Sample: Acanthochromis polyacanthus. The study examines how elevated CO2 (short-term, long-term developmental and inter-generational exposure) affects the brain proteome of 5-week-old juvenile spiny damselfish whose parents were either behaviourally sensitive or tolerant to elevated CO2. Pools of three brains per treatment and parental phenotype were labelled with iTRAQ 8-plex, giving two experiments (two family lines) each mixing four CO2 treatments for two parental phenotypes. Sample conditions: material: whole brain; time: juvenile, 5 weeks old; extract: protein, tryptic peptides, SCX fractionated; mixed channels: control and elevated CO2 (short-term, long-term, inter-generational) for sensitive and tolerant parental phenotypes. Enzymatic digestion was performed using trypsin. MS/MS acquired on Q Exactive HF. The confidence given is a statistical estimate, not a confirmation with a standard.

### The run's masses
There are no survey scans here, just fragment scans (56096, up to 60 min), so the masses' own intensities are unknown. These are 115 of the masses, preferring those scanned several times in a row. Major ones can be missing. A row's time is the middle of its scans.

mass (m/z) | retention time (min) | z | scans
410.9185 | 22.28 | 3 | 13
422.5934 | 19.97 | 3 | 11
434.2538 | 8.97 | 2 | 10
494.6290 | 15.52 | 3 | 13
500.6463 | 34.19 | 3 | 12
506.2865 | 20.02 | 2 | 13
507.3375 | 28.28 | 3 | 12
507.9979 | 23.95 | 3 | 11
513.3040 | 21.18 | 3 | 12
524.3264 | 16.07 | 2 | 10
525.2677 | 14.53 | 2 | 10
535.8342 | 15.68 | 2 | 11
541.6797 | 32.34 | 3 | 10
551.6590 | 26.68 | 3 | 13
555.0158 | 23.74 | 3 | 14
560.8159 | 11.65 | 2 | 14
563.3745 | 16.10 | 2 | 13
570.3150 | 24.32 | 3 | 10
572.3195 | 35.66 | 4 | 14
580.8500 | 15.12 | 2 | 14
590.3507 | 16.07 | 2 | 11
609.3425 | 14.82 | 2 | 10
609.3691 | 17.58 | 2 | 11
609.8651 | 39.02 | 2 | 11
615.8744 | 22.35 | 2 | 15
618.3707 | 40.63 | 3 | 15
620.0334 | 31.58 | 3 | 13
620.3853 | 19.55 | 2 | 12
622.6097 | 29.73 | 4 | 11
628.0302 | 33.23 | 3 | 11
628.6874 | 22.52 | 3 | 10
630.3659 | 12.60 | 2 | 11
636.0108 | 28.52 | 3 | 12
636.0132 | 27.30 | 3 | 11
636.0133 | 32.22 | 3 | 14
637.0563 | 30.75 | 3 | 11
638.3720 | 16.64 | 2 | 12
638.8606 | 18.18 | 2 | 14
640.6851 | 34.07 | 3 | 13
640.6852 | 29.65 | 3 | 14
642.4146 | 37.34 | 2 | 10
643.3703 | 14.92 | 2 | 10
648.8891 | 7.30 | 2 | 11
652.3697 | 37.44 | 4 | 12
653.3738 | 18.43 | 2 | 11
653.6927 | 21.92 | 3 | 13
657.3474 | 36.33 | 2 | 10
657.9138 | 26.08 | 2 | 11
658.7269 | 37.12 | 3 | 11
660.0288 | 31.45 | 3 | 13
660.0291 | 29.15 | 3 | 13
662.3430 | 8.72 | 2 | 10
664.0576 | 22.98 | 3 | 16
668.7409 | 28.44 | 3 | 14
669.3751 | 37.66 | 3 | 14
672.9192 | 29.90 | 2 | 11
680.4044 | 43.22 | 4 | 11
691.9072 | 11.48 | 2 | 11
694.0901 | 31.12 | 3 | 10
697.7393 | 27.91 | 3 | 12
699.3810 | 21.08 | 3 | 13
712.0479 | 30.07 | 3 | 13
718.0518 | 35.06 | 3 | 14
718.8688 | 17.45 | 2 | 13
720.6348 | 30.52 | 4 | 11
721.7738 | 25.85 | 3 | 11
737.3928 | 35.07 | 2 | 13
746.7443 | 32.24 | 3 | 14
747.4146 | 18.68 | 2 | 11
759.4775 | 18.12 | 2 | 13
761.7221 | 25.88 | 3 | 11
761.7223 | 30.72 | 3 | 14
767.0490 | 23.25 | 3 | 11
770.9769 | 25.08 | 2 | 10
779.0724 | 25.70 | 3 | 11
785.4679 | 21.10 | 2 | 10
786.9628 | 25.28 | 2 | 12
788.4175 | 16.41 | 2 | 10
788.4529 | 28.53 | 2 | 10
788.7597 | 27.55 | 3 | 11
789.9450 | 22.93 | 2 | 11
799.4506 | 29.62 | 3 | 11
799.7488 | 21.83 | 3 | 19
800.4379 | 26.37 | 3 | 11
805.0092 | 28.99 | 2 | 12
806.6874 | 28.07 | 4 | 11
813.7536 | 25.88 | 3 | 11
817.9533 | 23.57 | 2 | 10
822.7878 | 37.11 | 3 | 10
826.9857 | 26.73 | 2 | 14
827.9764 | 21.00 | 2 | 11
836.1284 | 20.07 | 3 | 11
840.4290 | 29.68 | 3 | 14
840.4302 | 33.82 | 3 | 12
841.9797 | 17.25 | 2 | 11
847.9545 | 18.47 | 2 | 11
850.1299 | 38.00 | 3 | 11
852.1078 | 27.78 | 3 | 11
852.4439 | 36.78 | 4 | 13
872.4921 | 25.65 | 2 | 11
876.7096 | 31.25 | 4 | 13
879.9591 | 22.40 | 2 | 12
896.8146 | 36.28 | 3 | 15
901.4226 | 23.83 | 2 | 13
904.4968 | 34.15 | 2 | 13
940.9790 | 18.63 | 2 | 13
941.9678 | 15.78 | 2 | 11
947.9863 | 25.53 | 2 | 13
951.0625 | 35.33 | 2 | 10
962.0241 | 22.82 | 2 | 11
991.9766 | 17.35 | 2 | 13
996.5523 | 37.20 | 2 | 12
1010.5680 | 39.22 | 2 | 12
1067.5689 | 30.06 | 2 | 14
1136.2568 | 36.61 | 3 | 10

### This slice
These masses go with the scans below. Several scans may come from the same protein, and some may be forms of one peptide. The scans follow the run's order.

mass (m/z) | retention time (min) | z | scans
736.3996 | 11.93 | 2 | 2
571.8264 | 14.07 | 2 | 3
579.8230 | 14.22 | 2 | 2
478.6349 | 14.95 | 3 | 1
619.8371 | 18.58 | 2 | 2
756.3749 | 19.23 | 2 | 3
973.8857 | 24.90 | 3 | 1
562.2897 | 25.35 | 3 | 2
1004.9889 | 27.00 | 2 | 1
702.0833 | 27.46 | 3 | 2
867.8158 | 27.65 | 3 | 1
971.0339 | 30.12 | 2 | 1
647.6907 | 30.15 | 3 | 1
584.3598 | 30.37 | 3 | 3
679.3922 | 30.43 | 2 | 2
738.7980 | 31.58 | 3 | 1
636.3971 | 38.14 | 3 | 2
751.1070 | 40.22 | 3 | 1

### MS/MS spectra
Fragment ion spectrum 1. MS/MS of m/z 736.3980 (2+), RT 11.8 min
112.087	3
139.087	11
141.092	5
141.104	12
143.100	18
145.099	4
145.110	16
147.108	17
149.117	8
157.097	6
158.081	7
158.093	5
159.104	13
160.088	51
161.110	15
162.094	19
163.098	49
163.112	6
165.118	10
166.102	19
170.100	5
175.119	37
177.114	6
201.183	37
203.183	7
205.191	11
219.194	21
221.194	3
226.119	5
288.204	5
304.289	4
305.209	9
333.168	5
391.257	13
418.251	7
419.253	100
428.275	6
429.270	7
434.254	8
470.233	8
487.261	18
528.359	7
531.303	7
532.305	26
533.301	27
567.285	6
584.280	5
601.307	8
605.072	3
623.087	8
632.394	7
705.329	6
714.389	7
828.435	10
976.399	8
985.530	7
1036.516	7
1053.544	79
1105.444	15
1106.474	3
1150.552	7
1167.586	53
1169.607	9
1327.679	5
Peak annotations:
175.119 y1
487.261 y4
601.307 y5
714.389 y6
828.435 y7
1053.544 y9
419.253 b1
985.530 b6
1169.607 b8
158.093 y1-NH3
470.233 y4-NH3
584.280 y5-NH3
1036.516 y9-NH3
391.257 a1
567.285 int. PQNLN
112.087 immonium R-NH3
Possible identities: {"[+304.2054]-NPQNLNPSQR": 0.99}

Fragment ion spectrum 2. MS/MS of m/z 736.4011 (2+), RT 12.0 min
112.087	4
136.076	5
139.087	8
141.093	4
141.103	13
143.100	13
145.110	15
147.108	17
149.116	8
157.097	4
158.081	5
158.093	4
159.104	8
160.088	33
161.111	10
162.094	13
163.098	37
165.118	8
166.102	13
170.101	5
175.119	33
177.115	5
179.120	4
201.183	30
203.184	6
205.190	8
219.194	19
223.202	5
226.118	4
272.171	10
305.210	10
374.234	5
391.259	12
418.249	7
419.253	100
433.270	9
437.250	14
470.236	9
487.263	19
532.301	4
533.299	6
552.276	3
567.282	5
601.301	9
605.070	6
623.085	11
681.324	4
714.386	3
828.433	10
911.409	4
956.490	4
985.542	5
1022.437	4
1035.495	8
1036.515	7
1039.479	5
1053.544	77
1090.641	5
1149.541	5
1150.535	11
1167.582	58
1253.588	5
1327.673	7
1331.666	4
The same precursor as scan 1 and at about the same time. Shared peaks include that scan's b1, b6, y1, y4, y5, y6, y7 and y9.
Peak annotations:
175.119 y1
487.263 y4
601.301 y5
714.386 y6
828.433 y7
956.490 y8
1053.544 y9
419.253 b1
985.542 b6
158.093 y1-NH3
470.236 y4-NH3
1036.515 y9-NH3
391.259 a1
112.087 immonium R-NH3
Possible identities: {"[+304.2054]-NPQNLNPSQR": 0.99}
Probable co-eluting peptide: [+304.2054]-QQTEEDVYR, charge 2, m/z 736.37; its peaks: y3 437.250, y4 552.276, y5 681.324, y7 911.409, b6 1035.495

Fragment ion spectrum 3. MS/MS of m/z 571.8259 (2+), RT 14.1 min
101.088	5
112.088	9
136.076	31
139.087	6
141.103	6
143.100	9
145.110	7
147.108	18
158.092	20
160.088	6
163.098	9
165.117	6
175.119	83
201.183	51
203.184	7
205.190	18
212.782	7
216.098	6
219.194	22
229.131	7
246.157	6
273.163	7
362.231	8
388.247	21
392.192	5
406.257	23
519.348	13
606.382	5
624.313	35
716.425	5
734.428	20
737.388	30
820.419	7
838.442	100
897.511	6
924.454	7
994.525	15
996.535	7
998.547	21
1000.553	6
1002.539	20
Peak annotations:
175.119 y1
246.157 y2
624.313 y5
737.388 y6
406.257 b1
519.348 b2
606.382 b3
734.428 b4
897.511 b5
158.092 y1-NH3
229.131 y2-NH3
392.192 y3-NH3
716.425 b4-H2O
216.098 int. SQ
112.088 immonium R-NH3
136.076 immonium Y
Possible identities: {"[+304.2054]-TISQYAR": 0.99}

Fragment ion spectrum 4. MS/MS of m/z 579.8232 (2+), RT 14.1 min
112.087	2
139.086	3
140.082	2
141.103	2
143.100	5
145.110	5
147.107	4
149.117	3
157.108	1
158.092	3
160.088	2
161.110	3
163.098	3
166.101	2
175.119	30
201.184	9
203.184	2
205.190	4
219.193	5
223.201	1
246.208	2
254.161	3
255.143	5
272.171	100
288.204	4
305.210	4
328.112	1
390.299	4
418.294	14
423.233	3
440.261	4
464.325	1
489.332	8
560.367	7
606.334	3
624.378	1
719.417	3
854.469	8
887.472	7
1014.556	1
Peak annotations:
175.119 y1
272.171 y2
418.294 b1
489.332 b2
560.367 b3
887.472 b6
157.108 y1-H2O
158.092 y1-NH3
254.161 y2-H2O
255.143 y2-NH3
390.299 a1
328.112 int. PDD
112.087 immonium R-NH3
305.210 intact tag
Possible identities: {"[+304.2054]-IAAPDDPR": 0.99}
Probable co-eluting peptide: [+304.2054]-TEALPPAR, charge 2, m/z 579.84; its peaks: y4 440.261, b3 606.334, y6 624.378, b4 719.417

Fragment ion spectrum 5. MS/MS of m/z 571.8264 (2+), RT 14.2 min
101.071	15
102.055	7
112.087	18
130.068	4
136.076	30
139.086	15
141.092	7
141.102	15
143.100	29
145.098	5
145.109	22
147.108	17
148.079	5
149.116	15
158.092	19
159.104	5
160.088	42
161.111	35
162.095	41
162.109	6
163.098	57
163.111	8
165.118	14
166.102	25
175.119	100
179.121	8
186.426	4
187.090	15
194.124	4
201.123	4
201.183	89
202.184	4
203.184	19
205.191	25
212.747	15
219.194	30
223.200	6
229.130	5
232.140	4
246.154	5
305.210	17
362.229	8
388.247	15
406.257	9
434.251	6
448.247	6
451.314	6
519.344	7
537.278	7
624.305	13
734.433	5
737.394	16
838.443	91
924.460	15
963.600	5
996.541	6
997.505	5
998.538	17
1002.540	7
Same precursor as scan 3 and at about the same time. Shared peaks include that scan's b1, b2, b4, y1, y2, y5 and y6.
Peak annotations:
175.119 y1
246.154 y2
537.278 y4
624.305 y5
737.394 y6
406.257 b1
519.344 b2
734.433 b4
158.092 y1-NH3
229.130 y2-NH3
101.071 immonium Q
112.087 immonium R-NH3
136.076 immonium Y
305.210 intact tag
Possible identities: {"[+304.2054]-TISQYAR": 0.99}

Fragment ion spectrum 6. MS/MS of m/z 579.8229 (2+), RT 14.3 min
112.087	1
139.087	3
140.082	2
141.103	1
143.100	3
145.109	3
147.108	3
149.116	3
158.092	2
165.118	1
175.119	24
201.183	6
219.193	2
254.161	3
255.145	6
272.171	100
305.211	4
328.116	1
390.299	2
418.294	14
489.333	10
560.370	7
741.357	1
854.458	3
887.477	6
Same precursor as scan 4 and at about the same time. Shared peaks include that scan's b1, b2, b3, b6, y1 and y2.
Peak annotations:
175.119 y1
272.171 y2
741.357 y7
418.294 b1
489.333 b2
560.370 b3
887.477 b6
158.092 y1-NH3
254.161 y2-H2O
255.145 y2-NH3
390.299 a1
328.116 int. PDD
112.087 immonium R-NH3
305.211 intact tag
Possible identities: {"[+304.2054]-IAAPDDPR": 0.99}

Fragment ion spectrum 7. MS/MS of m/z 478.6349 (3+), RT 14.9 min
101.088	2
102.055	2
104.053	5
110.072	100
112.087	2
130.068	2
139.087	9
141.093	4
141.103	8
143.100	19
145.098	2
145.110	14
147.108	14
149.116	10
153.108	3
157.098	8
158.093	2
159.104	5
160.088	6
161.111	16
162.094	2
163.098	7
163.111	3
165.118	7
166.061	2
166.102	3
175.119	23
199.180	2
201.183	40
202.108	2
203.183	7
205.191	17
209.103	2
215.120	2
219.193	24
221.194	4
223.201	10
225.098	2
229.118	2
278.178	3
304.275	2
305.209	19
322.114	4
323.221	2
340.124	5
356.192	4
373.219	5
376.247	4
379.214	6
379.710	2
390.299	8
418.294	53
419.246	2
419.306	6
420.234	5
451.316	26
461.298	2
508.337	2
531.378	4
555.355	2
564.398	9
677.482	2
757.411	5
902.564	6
Peak annotations:
451.316 y1
564.398 y2
677.482 y3
418.294 b1
555.355 b2
278.178 b2^2
757.411 b4
390.299 a1
322.114 int. HSD-H2O
340.124 int. HSD
110.072 immonium H
305.209 intact tag
Possible identities: {"[+304.2054]-IHSDIIK[+304.2054]": 0.70, "[+304.2054]-IHSDILK[+304.2054]": 0.30}

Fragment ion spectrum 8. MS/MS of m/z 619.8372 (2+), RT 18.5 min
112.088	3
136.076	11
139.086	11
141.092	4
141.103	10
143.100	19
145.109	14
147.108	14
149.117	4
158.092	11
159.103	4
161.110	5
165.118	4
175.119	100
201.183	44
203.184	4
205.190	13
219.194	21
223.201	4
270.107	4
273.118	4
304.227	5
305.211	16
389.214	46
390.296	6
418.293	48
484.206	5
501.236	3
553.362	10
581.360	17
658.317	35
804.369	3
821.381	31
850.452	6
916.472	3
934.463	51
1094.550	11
Peak annotations:
175.119 y1
389.214 y3
658.317 y6
821.381 y7
418.293 b1
581.360 b2
850.452 b5
158.092 y1-NH3
273.118 y2-NH3
553.362 a2
270.107 int. PGD
484.206 int. PGDVD
112.088 immonium R-NH3
136.076 immonium Y
305.211 intact tag
Possible identities: {"[+304.2054]-LYPGDVDR": 0.95}

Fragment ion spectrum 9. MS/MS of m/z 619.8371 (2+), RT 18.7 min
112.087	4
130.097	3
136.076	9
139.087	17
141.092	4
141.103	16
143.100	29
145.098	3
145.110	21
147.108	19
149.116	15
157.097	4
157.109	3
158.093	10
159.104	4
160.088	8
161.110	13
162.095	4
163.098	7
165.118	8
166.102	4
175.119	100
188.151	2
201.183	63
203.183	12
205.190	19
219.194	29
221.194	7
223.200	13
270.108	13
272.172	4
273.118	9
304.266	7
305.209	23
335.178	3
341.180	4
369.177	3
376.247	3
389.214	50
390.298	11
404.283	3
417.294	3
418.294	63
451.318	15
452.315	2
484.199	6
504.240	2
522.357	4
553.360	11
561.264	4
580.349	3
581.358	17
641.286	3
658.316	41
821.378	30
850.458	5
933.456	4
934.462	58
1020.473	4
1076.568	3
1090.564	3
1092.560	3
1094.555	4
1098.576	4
The same precursor as scan 8 and at about the same time. The peaks in common include that scan's b1, b2, b5, y1, y3, y6 and y7.
Peak annotations:
175.119 y1
389.214 y3
504.240 y4
561.264 y5
658.316 y6
821.378 y7
418.294 b1
581.358 b2
850.458 b5
157.109 y1-H2O
158.093 y1-NH3
273.118 y2-NH3
641.286 y6-NH3
390.298 a1
553.360 a2
270.108 int. PGD
369.177 int. PGDV
112.087 immonium R-NH3
136.076 immonium Y
Possible identities: {"[+304.2054]-LYPGDVDR": 0.99}

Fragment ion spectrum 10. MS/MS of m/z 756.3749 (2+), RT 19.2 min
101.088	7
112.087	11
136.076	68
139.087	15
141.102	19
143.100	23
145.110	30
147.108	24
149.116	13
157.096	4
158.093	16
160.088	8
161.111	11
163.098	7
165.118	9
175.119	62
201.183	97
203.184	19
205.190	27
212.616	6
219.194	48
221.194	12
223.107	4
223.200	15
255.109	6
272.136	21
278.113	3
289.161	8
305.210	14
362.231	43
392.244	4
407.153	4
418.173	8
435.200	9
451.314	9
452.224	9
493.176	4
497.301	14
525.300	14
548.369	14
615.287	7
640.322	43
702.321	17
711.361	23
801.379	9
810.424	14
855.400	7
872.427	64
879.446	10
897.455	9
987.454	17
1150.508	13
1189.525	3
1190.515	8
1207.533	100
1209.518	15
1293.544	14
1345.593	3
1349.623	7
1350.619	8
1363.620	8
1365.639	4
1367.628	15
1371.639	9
Peak annotations:
175.119 y1
289.161 y2
452.224 y3
615.287 y4
702.321 y5
801.379 y6
872.427 y7
987.454 y8
1150.508 y9
362.231 b1
525.300 b2
640.322 b3
711.361 b4
810.424 b5
897.455 b6
158.093 y1-NH3
272.136 y2-NH3
435.200 y3-NH3
855.400 y7-NH3
879.446 b6-H2O
497.301 a2
278.113 int. YN
112.087 immonium R-NH3
136.076 immonium Y
305.210 intact tag
Possible identities: {"[+304.2054]-GYDAVSYYNR": 0.99}

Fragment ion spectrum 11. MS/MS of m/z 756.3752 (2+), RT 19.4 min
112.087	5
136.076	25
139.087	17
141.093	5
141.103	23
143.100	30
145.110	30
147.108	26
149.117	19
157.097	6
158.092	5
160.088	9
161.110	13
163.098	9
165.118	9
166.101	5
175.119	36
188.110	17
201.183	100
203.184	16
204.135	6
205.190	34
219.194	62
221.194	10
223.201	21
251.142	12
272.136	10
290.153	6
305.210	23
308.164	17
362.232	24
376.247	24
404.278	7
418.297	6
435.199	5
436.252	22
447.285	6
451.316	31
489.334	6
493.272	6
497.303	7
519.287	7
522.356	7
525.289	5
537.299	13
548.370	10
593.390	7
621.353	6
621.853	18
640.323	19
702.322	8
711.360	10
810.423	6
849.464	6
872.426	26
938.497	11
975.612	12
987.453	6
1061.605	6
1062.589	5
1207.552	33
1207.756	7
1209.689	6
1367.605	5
The same precursor as scan 10 and at about the same time. Shared peaks include that scan's b2, b3, b4, b5, y1, y5, y7 and y8.
Peak annotations:
175.119 y1
702.322 y5
872.426 y7
987.453 y8
362.232 b1
525.289 b2
640.323 b3
711.360 b4
810.423 b5
158.092 y1-NH3
272.136 y2-NH3
435.199 y3-NH3
497.303 a2
112.087 immonium R-NH3
136.076 immonium Y
305.210 intact tag
Possible identities: {"[+304.2054]-GYDAVSYYNR": 0.99}

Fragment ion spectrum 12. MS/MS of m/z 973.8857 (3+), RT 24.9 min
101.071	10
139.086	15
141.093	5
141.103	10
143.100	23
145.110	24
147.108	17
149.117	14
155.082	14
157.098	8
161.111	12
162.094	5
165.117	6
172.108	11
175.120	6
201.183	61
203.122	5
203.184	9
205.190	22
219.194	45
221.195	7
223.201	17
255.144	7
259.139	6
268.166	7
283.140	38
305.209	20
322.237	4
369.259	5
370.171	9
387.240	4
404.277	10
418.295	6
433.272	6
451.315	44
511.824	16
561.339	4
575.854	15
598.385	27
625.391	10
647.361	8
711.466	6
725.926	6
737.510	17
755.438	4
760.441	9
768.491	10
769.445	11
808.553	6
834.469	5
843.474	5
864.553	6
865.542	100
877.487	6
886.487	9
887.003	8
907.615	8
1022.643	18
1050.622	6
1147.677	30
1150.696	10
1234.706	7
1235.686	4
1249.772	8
Peak annotations:
451.315 y1
598.385 y2
711.466 y3
768.491 y4
865.542 y5
433.272 y5^2
1050.622 y7
1147.677 y8
1234.706 y9
737.510 b1
369.259 b1^2
808.553 b2
907.615 b3
1022.643 b4
511.824 b4^2
1150.696 b5
575.854 b5^2
1249.772 b6
625.391 b6^2
725.926 b9^2
769.445 b10^2
886.487 b12^2
760.441 b10-H2O^2
834.469 b11-NH3^2
877.487 b12-H2O^2
155.082 int. PG
268.166 int. PGL
283.140 int. PGQ
370.171 int. SPGQ
101.071 immonium Q
305.209 intact tag
Possible identities: {"[+304.2054]-K[+304.2054]AVDQVSGGSFSPGQPGLFK[+304.2054] isolated at M+1": 0.99}

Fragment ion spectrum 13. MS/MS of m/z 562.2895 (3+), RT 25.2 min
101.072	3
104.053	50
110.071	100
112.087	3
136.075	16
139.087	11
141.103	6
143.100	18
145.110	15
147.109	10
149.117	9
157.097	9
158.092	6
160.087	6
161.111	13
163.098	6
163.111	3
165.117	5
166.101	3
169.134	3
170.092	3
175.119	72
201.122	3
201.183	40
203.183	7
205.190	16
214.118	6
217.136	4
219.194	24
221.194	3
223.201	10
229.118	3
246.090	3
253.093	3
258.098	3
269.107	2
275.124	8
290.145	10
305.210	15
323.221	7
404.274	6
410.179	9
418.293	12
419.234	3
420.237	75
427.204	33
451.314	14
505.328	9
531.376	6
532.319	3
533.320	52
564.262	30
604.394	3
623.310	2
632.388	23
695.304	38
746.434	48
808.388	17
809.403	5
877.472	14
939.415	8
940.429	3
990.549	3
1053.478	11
Peak annotations:
175.119 y1
290.145 y2
427.204 y3
564.262 y4
695.304 y5
808.388 y6
939.415 y7
1053.478 y8
420.237 b1
533.320 b2
632.388 b3
746.434 b4
877.472 b5
990.549 b6
158.092 y1-NH3
410.179 y3-NH3
505.328 a2
604.394 a3
214.118 int. VN
246.090 int. NM
253.093 int. HD
269.107 int. MH
275.124 int. HH
104.053 immonium M
110.071 immonium H
112.087 immonium R-NH3
305.210 intact tag
Possible identities: {"[+304.2054]-DLVNMLMHHDR": 0.70, "[+304.2054]-DIVNMLMHHDR": 0.30}

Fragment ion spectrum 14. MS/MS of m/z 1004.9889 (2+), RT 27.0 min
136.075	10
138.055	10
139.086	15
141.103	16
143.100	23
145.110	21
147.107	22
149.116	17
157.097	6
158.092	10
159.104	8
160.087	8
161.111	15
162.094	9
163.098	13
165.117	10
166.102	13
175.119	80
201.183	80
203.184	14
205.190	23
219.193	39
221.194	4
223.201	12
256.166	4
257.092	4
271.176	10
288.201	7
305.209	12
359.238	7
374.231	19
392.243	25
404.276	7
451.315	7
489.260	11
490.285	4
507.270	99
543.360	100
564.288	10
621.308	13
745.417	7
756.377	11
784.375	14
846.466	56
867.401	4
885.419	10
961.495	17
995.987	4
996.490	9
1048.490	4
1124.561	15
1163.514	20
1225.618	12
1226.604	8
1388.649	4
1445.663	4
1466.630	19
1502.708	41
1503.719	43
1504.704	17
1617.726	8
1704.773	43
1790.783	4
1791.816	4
Peak annotations:
175.119 y1
288.201 y2
359.238 y3
543.360 y5
745.417 y7
846.466 y8
961.495 y9
1124.561 y10
1225.618 y11
1388.649 y12
1445.663 y13
1502.708 y14
1617.726 y15
392.243 b1
507.270 b2
564.288 b3
621.308 b4
784.375 b5
885.419 b6
1048.490 b7
1163.514 b8
1466.630 b11
158.092 y1-NH3
271.176 y2-NH3
489.260 b2-H2O
867.401 b6-H2O
756.377 a5
995.987 parent-H2O^2
996.490 parent-NH3^2
256.166 int. LAA
136.075 immonium Y
305.209 intact tag
1503.719 y14+i
Possible identities: {"[+304.2054]-SDGGYTYDTSDLAALR": 0.99}

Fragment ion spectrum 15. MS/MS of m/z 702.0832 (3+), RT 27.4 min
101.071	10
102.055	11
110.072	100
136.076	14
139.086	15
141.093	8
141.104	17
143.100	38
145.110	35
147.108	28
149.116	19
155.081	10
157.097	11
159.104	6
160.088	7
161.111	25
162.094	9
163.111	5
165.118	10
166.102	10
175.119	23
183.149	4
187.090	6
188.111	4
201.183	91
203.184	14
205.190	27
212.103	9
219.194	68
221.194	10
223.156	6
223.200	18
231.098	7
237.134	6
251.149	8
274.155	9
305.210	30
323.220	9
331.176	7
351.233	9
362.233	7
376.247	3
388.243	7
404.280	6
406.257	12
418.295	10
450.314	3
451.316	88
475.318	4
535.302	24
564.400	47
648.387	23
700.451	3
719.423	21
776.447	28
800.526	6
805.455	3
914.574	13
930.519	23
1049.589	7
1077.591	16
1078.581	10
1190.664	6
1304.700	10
Peak annotations:
451.316 y1
564.400 y2
351.233 y3^2
800.526 y4
914.574 y5
406.257 b1
535.302 b2
648.387 b3
719.423 b4
776.447 b5
930.519 b7
1077.591 b8
1190.664 b9
1304.700 b10
1049.589 a8
212.103 int. GPG
102.055 immonium E
110.072 immonium H
305.210 intact tag
Possible identities: {"[+304.2054]-TEIAGPGFINVHLK[+304.2054]": 0.99}

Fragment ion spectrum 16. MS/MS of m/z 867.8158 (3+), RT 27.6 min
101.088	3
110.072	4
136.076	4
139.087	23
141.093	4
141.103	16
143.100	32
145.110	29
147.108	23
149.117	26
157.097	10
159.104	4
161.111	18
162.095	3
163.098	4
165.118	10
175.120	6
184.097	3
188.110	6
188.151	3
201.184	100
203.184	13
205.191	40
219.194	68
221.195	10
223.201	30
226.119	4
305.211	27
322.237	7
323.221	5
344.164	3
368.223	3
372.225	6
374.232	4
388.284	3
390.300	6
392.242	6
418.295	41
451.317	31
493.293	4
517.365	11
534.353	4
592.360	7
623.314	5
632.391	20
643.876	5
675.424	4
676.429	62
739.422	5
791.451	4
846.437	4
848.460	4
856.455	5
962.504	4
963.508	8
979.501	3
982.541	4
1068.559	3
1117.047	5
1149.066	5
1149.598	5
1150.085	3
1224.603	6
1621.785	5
Peak annotations:
451.317 y1
676.429 y3
791.451 y4
392.242 b1
493.293 b2
592.360 b3
739.422 b4
643.876 b6^2
856.455 b9^2
963.508 b11^2
136.076 immonium Y
305.211 intact tag
Possible identities: {"[+304.2054]-STVFK[+304.2054]DFYDVDPQK[+304.2054]": 0.99}

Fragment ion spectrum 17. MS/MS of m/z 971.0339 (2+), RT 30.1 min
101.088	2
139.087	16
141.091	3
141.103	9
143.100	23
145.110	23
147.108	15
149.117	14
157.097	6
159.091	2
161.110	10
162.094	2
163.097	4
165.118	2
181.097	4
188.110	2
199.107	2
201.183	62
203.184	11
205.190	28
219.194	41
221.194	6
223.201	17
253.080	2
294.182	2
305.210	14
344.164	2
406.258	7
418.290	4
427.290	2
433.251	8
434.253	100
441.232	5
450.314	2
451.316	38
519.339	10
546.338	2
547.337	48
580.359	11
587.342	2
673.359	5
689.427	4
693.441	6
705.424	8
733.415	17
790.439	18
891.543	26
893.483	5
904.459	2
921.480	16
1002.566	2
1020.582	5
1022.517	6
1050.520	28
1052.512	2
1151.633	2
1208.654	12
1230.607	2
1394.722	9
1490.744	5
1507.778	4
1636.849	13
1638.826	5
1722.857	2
Peak annotations:
451.316 y1
580.359 y2
693.441 y3
891.543 y5
1020.582 y6
1151.633 y7
1208.654 y8
1394.722 y9
434.253 b1
547.337 b2
733.415 b3
790.439 b4
921.480 b5
1050.520 b6
1490.744 b10
1002.566 y6-H2O
1230.607 b8-H2O
406.258 a1
519.339 a2
705.424 a3
893.483 a5
181.097 int. PT-H2O
199.107 int. PT
441.232 int. EPTL
159.091 immonium W
305.210 intact tag
Possible identities: {"[+304.2054]-EIWGMEPTLEK[+304.2054]": 0.99}

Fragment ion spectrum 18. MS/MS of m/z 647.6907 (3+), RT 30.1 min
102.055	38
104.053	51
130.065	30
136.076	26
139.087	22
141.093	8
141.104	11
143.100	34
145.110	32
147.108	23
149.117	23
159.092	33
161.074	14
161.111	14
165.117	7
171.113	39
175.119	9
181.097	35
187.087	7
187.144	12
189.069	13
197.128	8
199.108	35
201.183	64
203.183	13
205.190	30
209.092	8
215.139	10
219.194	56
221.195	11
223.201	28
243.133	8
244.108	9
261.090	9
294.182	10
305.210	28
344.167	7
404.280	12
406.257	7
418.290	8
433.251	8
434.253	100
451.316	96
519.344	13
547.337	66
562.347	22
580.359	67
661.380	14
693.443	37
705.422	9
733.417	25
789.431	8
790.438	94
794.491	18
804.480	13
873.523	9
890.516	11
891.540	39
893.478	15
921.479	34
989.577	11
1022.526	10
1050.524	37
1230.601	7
The same neutral mass as scan 17, at another charge and at about the same time. Shared peaks include that scan's b3, b4, b5, b6, y1, y2, y3 and y5.
Peak annotations:
451.316 y1
580.359 y2
693.443 y3
794.491 y4
891.540 y5
434.253 b1
547.337 b2
733.417 b3
790.438 b4
921.479 b5
1050.524 b6
562.347 y2-H2O
1230.601 b8-H2O
406.257 a1
519.344 a2
705.422 a3
893.478 a5
1022.526 a6
161.074 int. GM-CO
171.113 int. PT-CO
181.097 int. PT-H2O
187.144 int. TL-CO
189.069 int. GM
197.128 int. TL-H2O
199.108 int. PT
215.139 int. TL
243.133 int. LE
244.108 int. WG
261.090 int. ME
102.055 immonium E
104.053 immonium M
159.092 immonium W
305.210 intact tag
Possible identities: {"[+304.2054]-EIWGMEPTLEK[+304.2054]": 0.99}

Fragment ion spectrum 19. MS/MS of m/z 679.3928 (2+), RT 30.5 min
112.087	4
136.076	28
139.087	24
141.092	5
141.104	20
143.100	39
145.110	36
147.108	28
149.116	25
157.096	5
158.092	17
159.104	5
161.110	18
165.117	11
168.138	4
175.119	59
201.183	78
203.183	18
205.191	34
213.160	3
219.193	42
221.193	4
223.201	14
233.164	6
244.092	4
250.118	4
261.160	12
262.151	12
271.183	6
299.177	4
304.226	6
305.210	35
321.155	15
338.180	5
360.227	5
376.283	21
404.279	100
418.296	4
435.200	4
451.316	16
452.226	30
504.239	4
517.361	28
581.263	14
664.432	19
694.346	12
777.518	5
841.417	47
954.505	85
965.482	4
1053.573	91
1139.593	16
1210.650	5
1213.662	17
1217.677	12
Peak annotations:
175.119 y1
338.180 y2
452.226 y3
581.263 y4
694.346 y5
841.417 y6
954.505 y7
404.279 b1
517.361 b2
664.432 b3
777.518 b4
158.092 y1-NH3
321.155 y2-NH3
435.200 y3-NH3
376.283 a1
233.164 int. IF-CO
244.092 int. EN
261.160 int. IF
112.087 immonium R-NH3
136.076 immonium Y
305.210 intact tag
Possible identities: {"[+304.2054]-VIFLENYR": 0.99}

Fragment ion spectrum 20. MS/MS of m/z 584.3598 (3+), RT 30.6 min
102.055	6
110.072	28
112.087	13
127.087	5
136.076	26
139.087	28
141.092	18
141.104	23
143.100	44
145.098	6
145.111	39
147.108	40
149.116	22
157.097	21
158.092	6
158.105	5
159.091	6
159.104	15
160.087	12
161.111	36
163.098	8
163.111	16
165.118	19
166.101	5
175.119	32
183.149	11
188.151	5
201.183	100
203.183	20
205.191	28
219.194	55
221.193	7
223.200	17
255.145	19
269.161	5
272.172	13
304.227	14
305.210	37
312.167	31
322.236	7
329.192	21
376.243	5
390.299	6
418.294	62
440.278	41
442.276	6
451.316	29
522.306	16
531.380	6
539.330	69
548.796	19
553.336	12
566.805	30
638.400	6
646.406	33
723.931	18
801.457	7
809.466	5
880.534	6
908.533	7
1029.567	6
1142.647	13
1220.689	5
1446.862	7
Peak annotations:
451.316 y1
553.336 y7^2
1220.689 y8
418.294 b1
531.380 b2
646.406 b3
390.299 a1
102.055 immonium E
305.210 intact tag
Possible identities: {"[+304.2054]-LIDLLEEGLK[+304.2054]": 0.40, "other": 0.60}

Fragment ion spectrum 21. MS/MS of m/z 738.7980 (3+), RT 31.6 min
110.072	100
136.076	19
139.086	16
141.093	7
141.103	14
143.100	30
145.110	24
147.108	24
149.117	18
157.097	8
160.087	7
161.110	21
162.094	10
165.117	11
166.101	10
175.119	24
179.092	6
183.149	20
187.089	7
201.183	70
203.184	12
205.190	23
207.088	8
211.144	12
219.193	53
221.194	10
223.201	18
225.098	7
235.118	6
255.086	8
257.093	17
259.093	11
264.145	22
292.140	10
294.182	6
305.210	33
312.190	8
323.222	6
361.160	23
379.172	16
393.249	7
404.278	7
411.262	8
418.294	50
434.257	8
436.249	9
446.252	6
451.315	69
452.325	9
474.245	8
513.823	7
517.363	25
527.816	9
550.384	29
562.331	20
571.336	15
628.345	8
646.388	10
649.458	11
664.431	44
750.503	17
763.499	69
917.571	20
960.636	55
Peak annotations:
451.315 y1
550.384 y2
649.458 y3
750.503 y4
960.636 y6
418.294 b1
517.363 b2
664.431 b3
763.499 b4
917.571 b6
527.816 b7^2
571.336 b8^2
562.331 b8-H2O^2
183.149 int. IP-CO
207.088 int. HS-H2O
211.144 int. IP
225.098 int. HS
292.140 int. PGH
294.182 int. PLT-H2O
312.190 int. PLT
379.172 int. PGHS
411.262 int. SIPL
110.072 immonium H
305.210 intact tag
Possible identities: {"[+304.2054]-IVFVPGHSIPLTVVK[+304.2054]": 0.99}

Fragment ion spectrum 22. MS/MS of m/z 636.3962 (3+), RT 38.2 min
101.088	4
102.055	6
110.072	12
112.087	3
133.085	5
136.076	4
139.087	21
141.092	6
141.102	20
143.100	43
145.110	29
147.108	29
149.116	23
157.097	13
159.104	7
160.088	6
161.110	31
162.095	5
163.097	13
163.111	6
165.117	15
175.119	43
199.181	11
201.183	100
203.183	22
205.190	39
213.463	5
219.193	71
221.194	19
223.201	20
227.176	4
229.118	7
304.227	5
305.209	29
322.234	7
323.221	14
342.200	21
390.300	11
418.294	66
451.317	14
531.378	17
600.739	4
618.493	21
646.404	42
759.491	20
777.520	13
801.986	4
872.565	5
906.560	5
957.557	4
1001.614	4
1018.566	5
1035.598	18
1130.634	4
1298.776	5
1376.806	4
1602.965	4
Peak annotations:
175.119 y1
777.520 y4
906.560 y5
1035.598 y6
1376.806 y9
418.294 b1
531.378 b2
646.404 b3
759.491 b4
872.565 b5
1001.614 b6
1130.634 b7
1018.566 y6-NH3
390.300 a1
342.200 int. IDL
102.055 immonium E
112.087 immonium R-NH3
305.209 intact tag
Possible identities: {"[+304.2054]-LIDLLEEGLK[+304.2054]R": 0.99}

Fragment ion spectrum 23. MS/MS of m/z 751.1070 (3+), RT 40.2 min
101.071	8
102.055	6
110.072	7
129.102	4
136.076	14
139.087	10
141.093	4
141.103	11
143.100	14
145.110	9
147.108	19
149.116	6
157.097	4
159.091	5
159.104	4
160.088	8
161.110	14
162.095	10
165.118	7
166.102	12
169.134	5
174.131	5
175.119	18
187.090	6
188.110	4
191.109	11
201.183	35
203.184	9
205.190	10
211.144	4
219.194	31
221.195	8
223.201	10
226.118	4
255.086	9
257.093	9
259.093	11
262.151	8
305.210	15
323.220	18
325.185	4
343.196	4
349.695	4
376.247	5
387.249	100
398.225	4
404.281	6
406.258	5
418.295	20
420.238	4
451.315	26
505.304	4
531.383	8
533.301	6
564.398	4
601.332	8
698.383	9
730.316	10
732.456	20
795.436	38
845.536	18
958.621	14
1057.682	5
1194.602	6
Peak annotations:
175.119 y1
262.151 y2
601.332 y5
698.383 y6
349.695 y6^2
795.436 y7
398.225 y7^2
1194.602 y11
418.295 b1
531.383 b2
732.456 b4
845.536 b5
958.621 b6
1057.682 b7
325.185 int. VQP
101.071 immonium Q
102.055 immonium E
305.210 intact tag
Possible identities: {"[+304.2054]-LLSNLLVN[+0.9840]GVQPPPLESR": 0.70, "[+304.2054]-LLSNLLVNGVQ[+0.9840]PPPLESR": 0.15, "[+304.2054]-LLSNLLVNGVQPPPLESR isolated at M+1": 0.10}

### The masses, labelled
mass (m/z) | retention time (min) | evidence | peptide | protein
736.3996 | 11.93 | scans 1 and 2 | [+304.2054]-NPQNLNPSQR | Arginine--tRNA ligase, cytoplasmic (A0A3Q1G0Q5)
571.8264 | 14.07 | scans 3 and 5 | [+304.2054]-TISQYAR | Alpha-1,4 glucan phosphorylase (A0A3Q1FTD3)
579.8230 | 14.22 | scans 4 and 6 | [+304.2054]-IAAPDDPR | Alpha-1,4 glucan phosphorylase (A0A3Q1FTD3)
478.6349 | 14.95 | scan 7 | [+304.2054]-IHSDIIK[+304.2054] (I or L uncertain) | Alpha-1,4 glucan phosphorylase (A0A3Q1FTD3)
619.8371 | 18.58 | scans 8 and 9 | [+304.2054]-LYPGDVDR | Alpha-1,4 glucan phosphorylase (A0A3Q1FTD3)
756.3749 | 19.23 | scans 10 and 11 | [+304.2054]-GYDAVSYYNR | Alpha-1,4 glucan phosphorylase (A0A3Q1FTD3)
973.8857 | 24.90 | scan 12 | [+304.2054]-K[+304.2054]AVDQVSGGSFSPGQPGLFK[+304.2054] isolated at M+1 | Alpha-1,4 glucan phosphorylase (A0A3Q1FTD3)
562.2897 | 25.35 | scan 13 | [+304.2054]-DLVNMLMHHDR (I or L uncertain) | Alpha-1,4 glucan phosphorylase (A0A3Q1FTD3)
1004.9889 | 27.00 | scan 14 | [+304.2054]-SDGGYTYDTSDLAALR | Arginine--tRNA ligase, cytoplasmic (A0A3Q1G0Q5)
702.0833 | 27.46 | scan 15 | [+304.2054]-TEIAGPGFINVHLK[+304.2054] | Arginine--tRNA ligase, cytoplasmic (A0A3Q1G0Q5)
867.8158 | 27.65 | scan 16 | [+304.2054]-STVFK[+304.2054]DFYDVDPQK[+304.2054] | Alpha-1,4 glucan phosphorylase (A0A3Q1FTD3)
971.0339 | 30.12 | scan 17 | [+304.2054]-EIWGMEPTLEK[+304.2054] | Alpha-1,4 glucan phosphorylase (A0A3Q1FTD3)
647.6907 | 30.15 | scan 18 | [+304.2054]-EIWGMEPTLEK[+304.2054] | Alpha-1,4 glucan phosphorylase (A0A3Q1FTD3)
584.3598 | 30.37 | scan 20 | [+304.2054]-LIDLLEEGLK[+304.2054] (only a guess) | Arginine--tRNA ligase, cytoplasmic (A0A3Q1G0Q5), if the peptide is right
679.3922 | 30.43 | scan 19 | [+304.2054]-VIFLENYR | Alpha-1,4 glucan phosphorylase (A0A3Q1FTD3)
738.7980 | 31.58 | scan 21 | [+304.2054]-IVFVPGHSIPLTVVK[+304.2054] | Arginine--tRNA ligase, cytoplasmic (A0A3Q1G0Q5)
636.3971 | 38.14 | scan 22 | [+304.2054]-LIDLLEEGLK[+304.2054]R | Arginine--tRNA ligase, cytoplasmic (A0A3Q1G0Q5)
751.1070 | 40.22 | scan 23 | [+304.2054]-LLSNLLVN[+0.9840]GVQPPPLESR (modification uncertain) | Arginine--tRNA ligase, cytoplasmic (A0A3Q1G0Q5)

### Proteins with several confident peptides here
- Scans 1, 2, 14, 15, 21, 22 and 23: 6 peptides of Arginine--tRNA ligase, cytoplasmic (A0A3Q1G0Q5). These scans cover residues 31-40, 154-167, 174-191, 363-393 and 462-472 of its 660 residues. Scan 20 may belong here too.
- Scans 3, 4, 5, 6, 7, 8, 9, 10, 11, 12, 13, 16, 17, 18 and 19: 10 peptides of Alpha-1,4 glucan phosphorylase (A0A3Q1FTD3). These scans cover residues 418-425, 459-479, 577-584, 660-669, 675-705 and 740-765 of its 765 residues.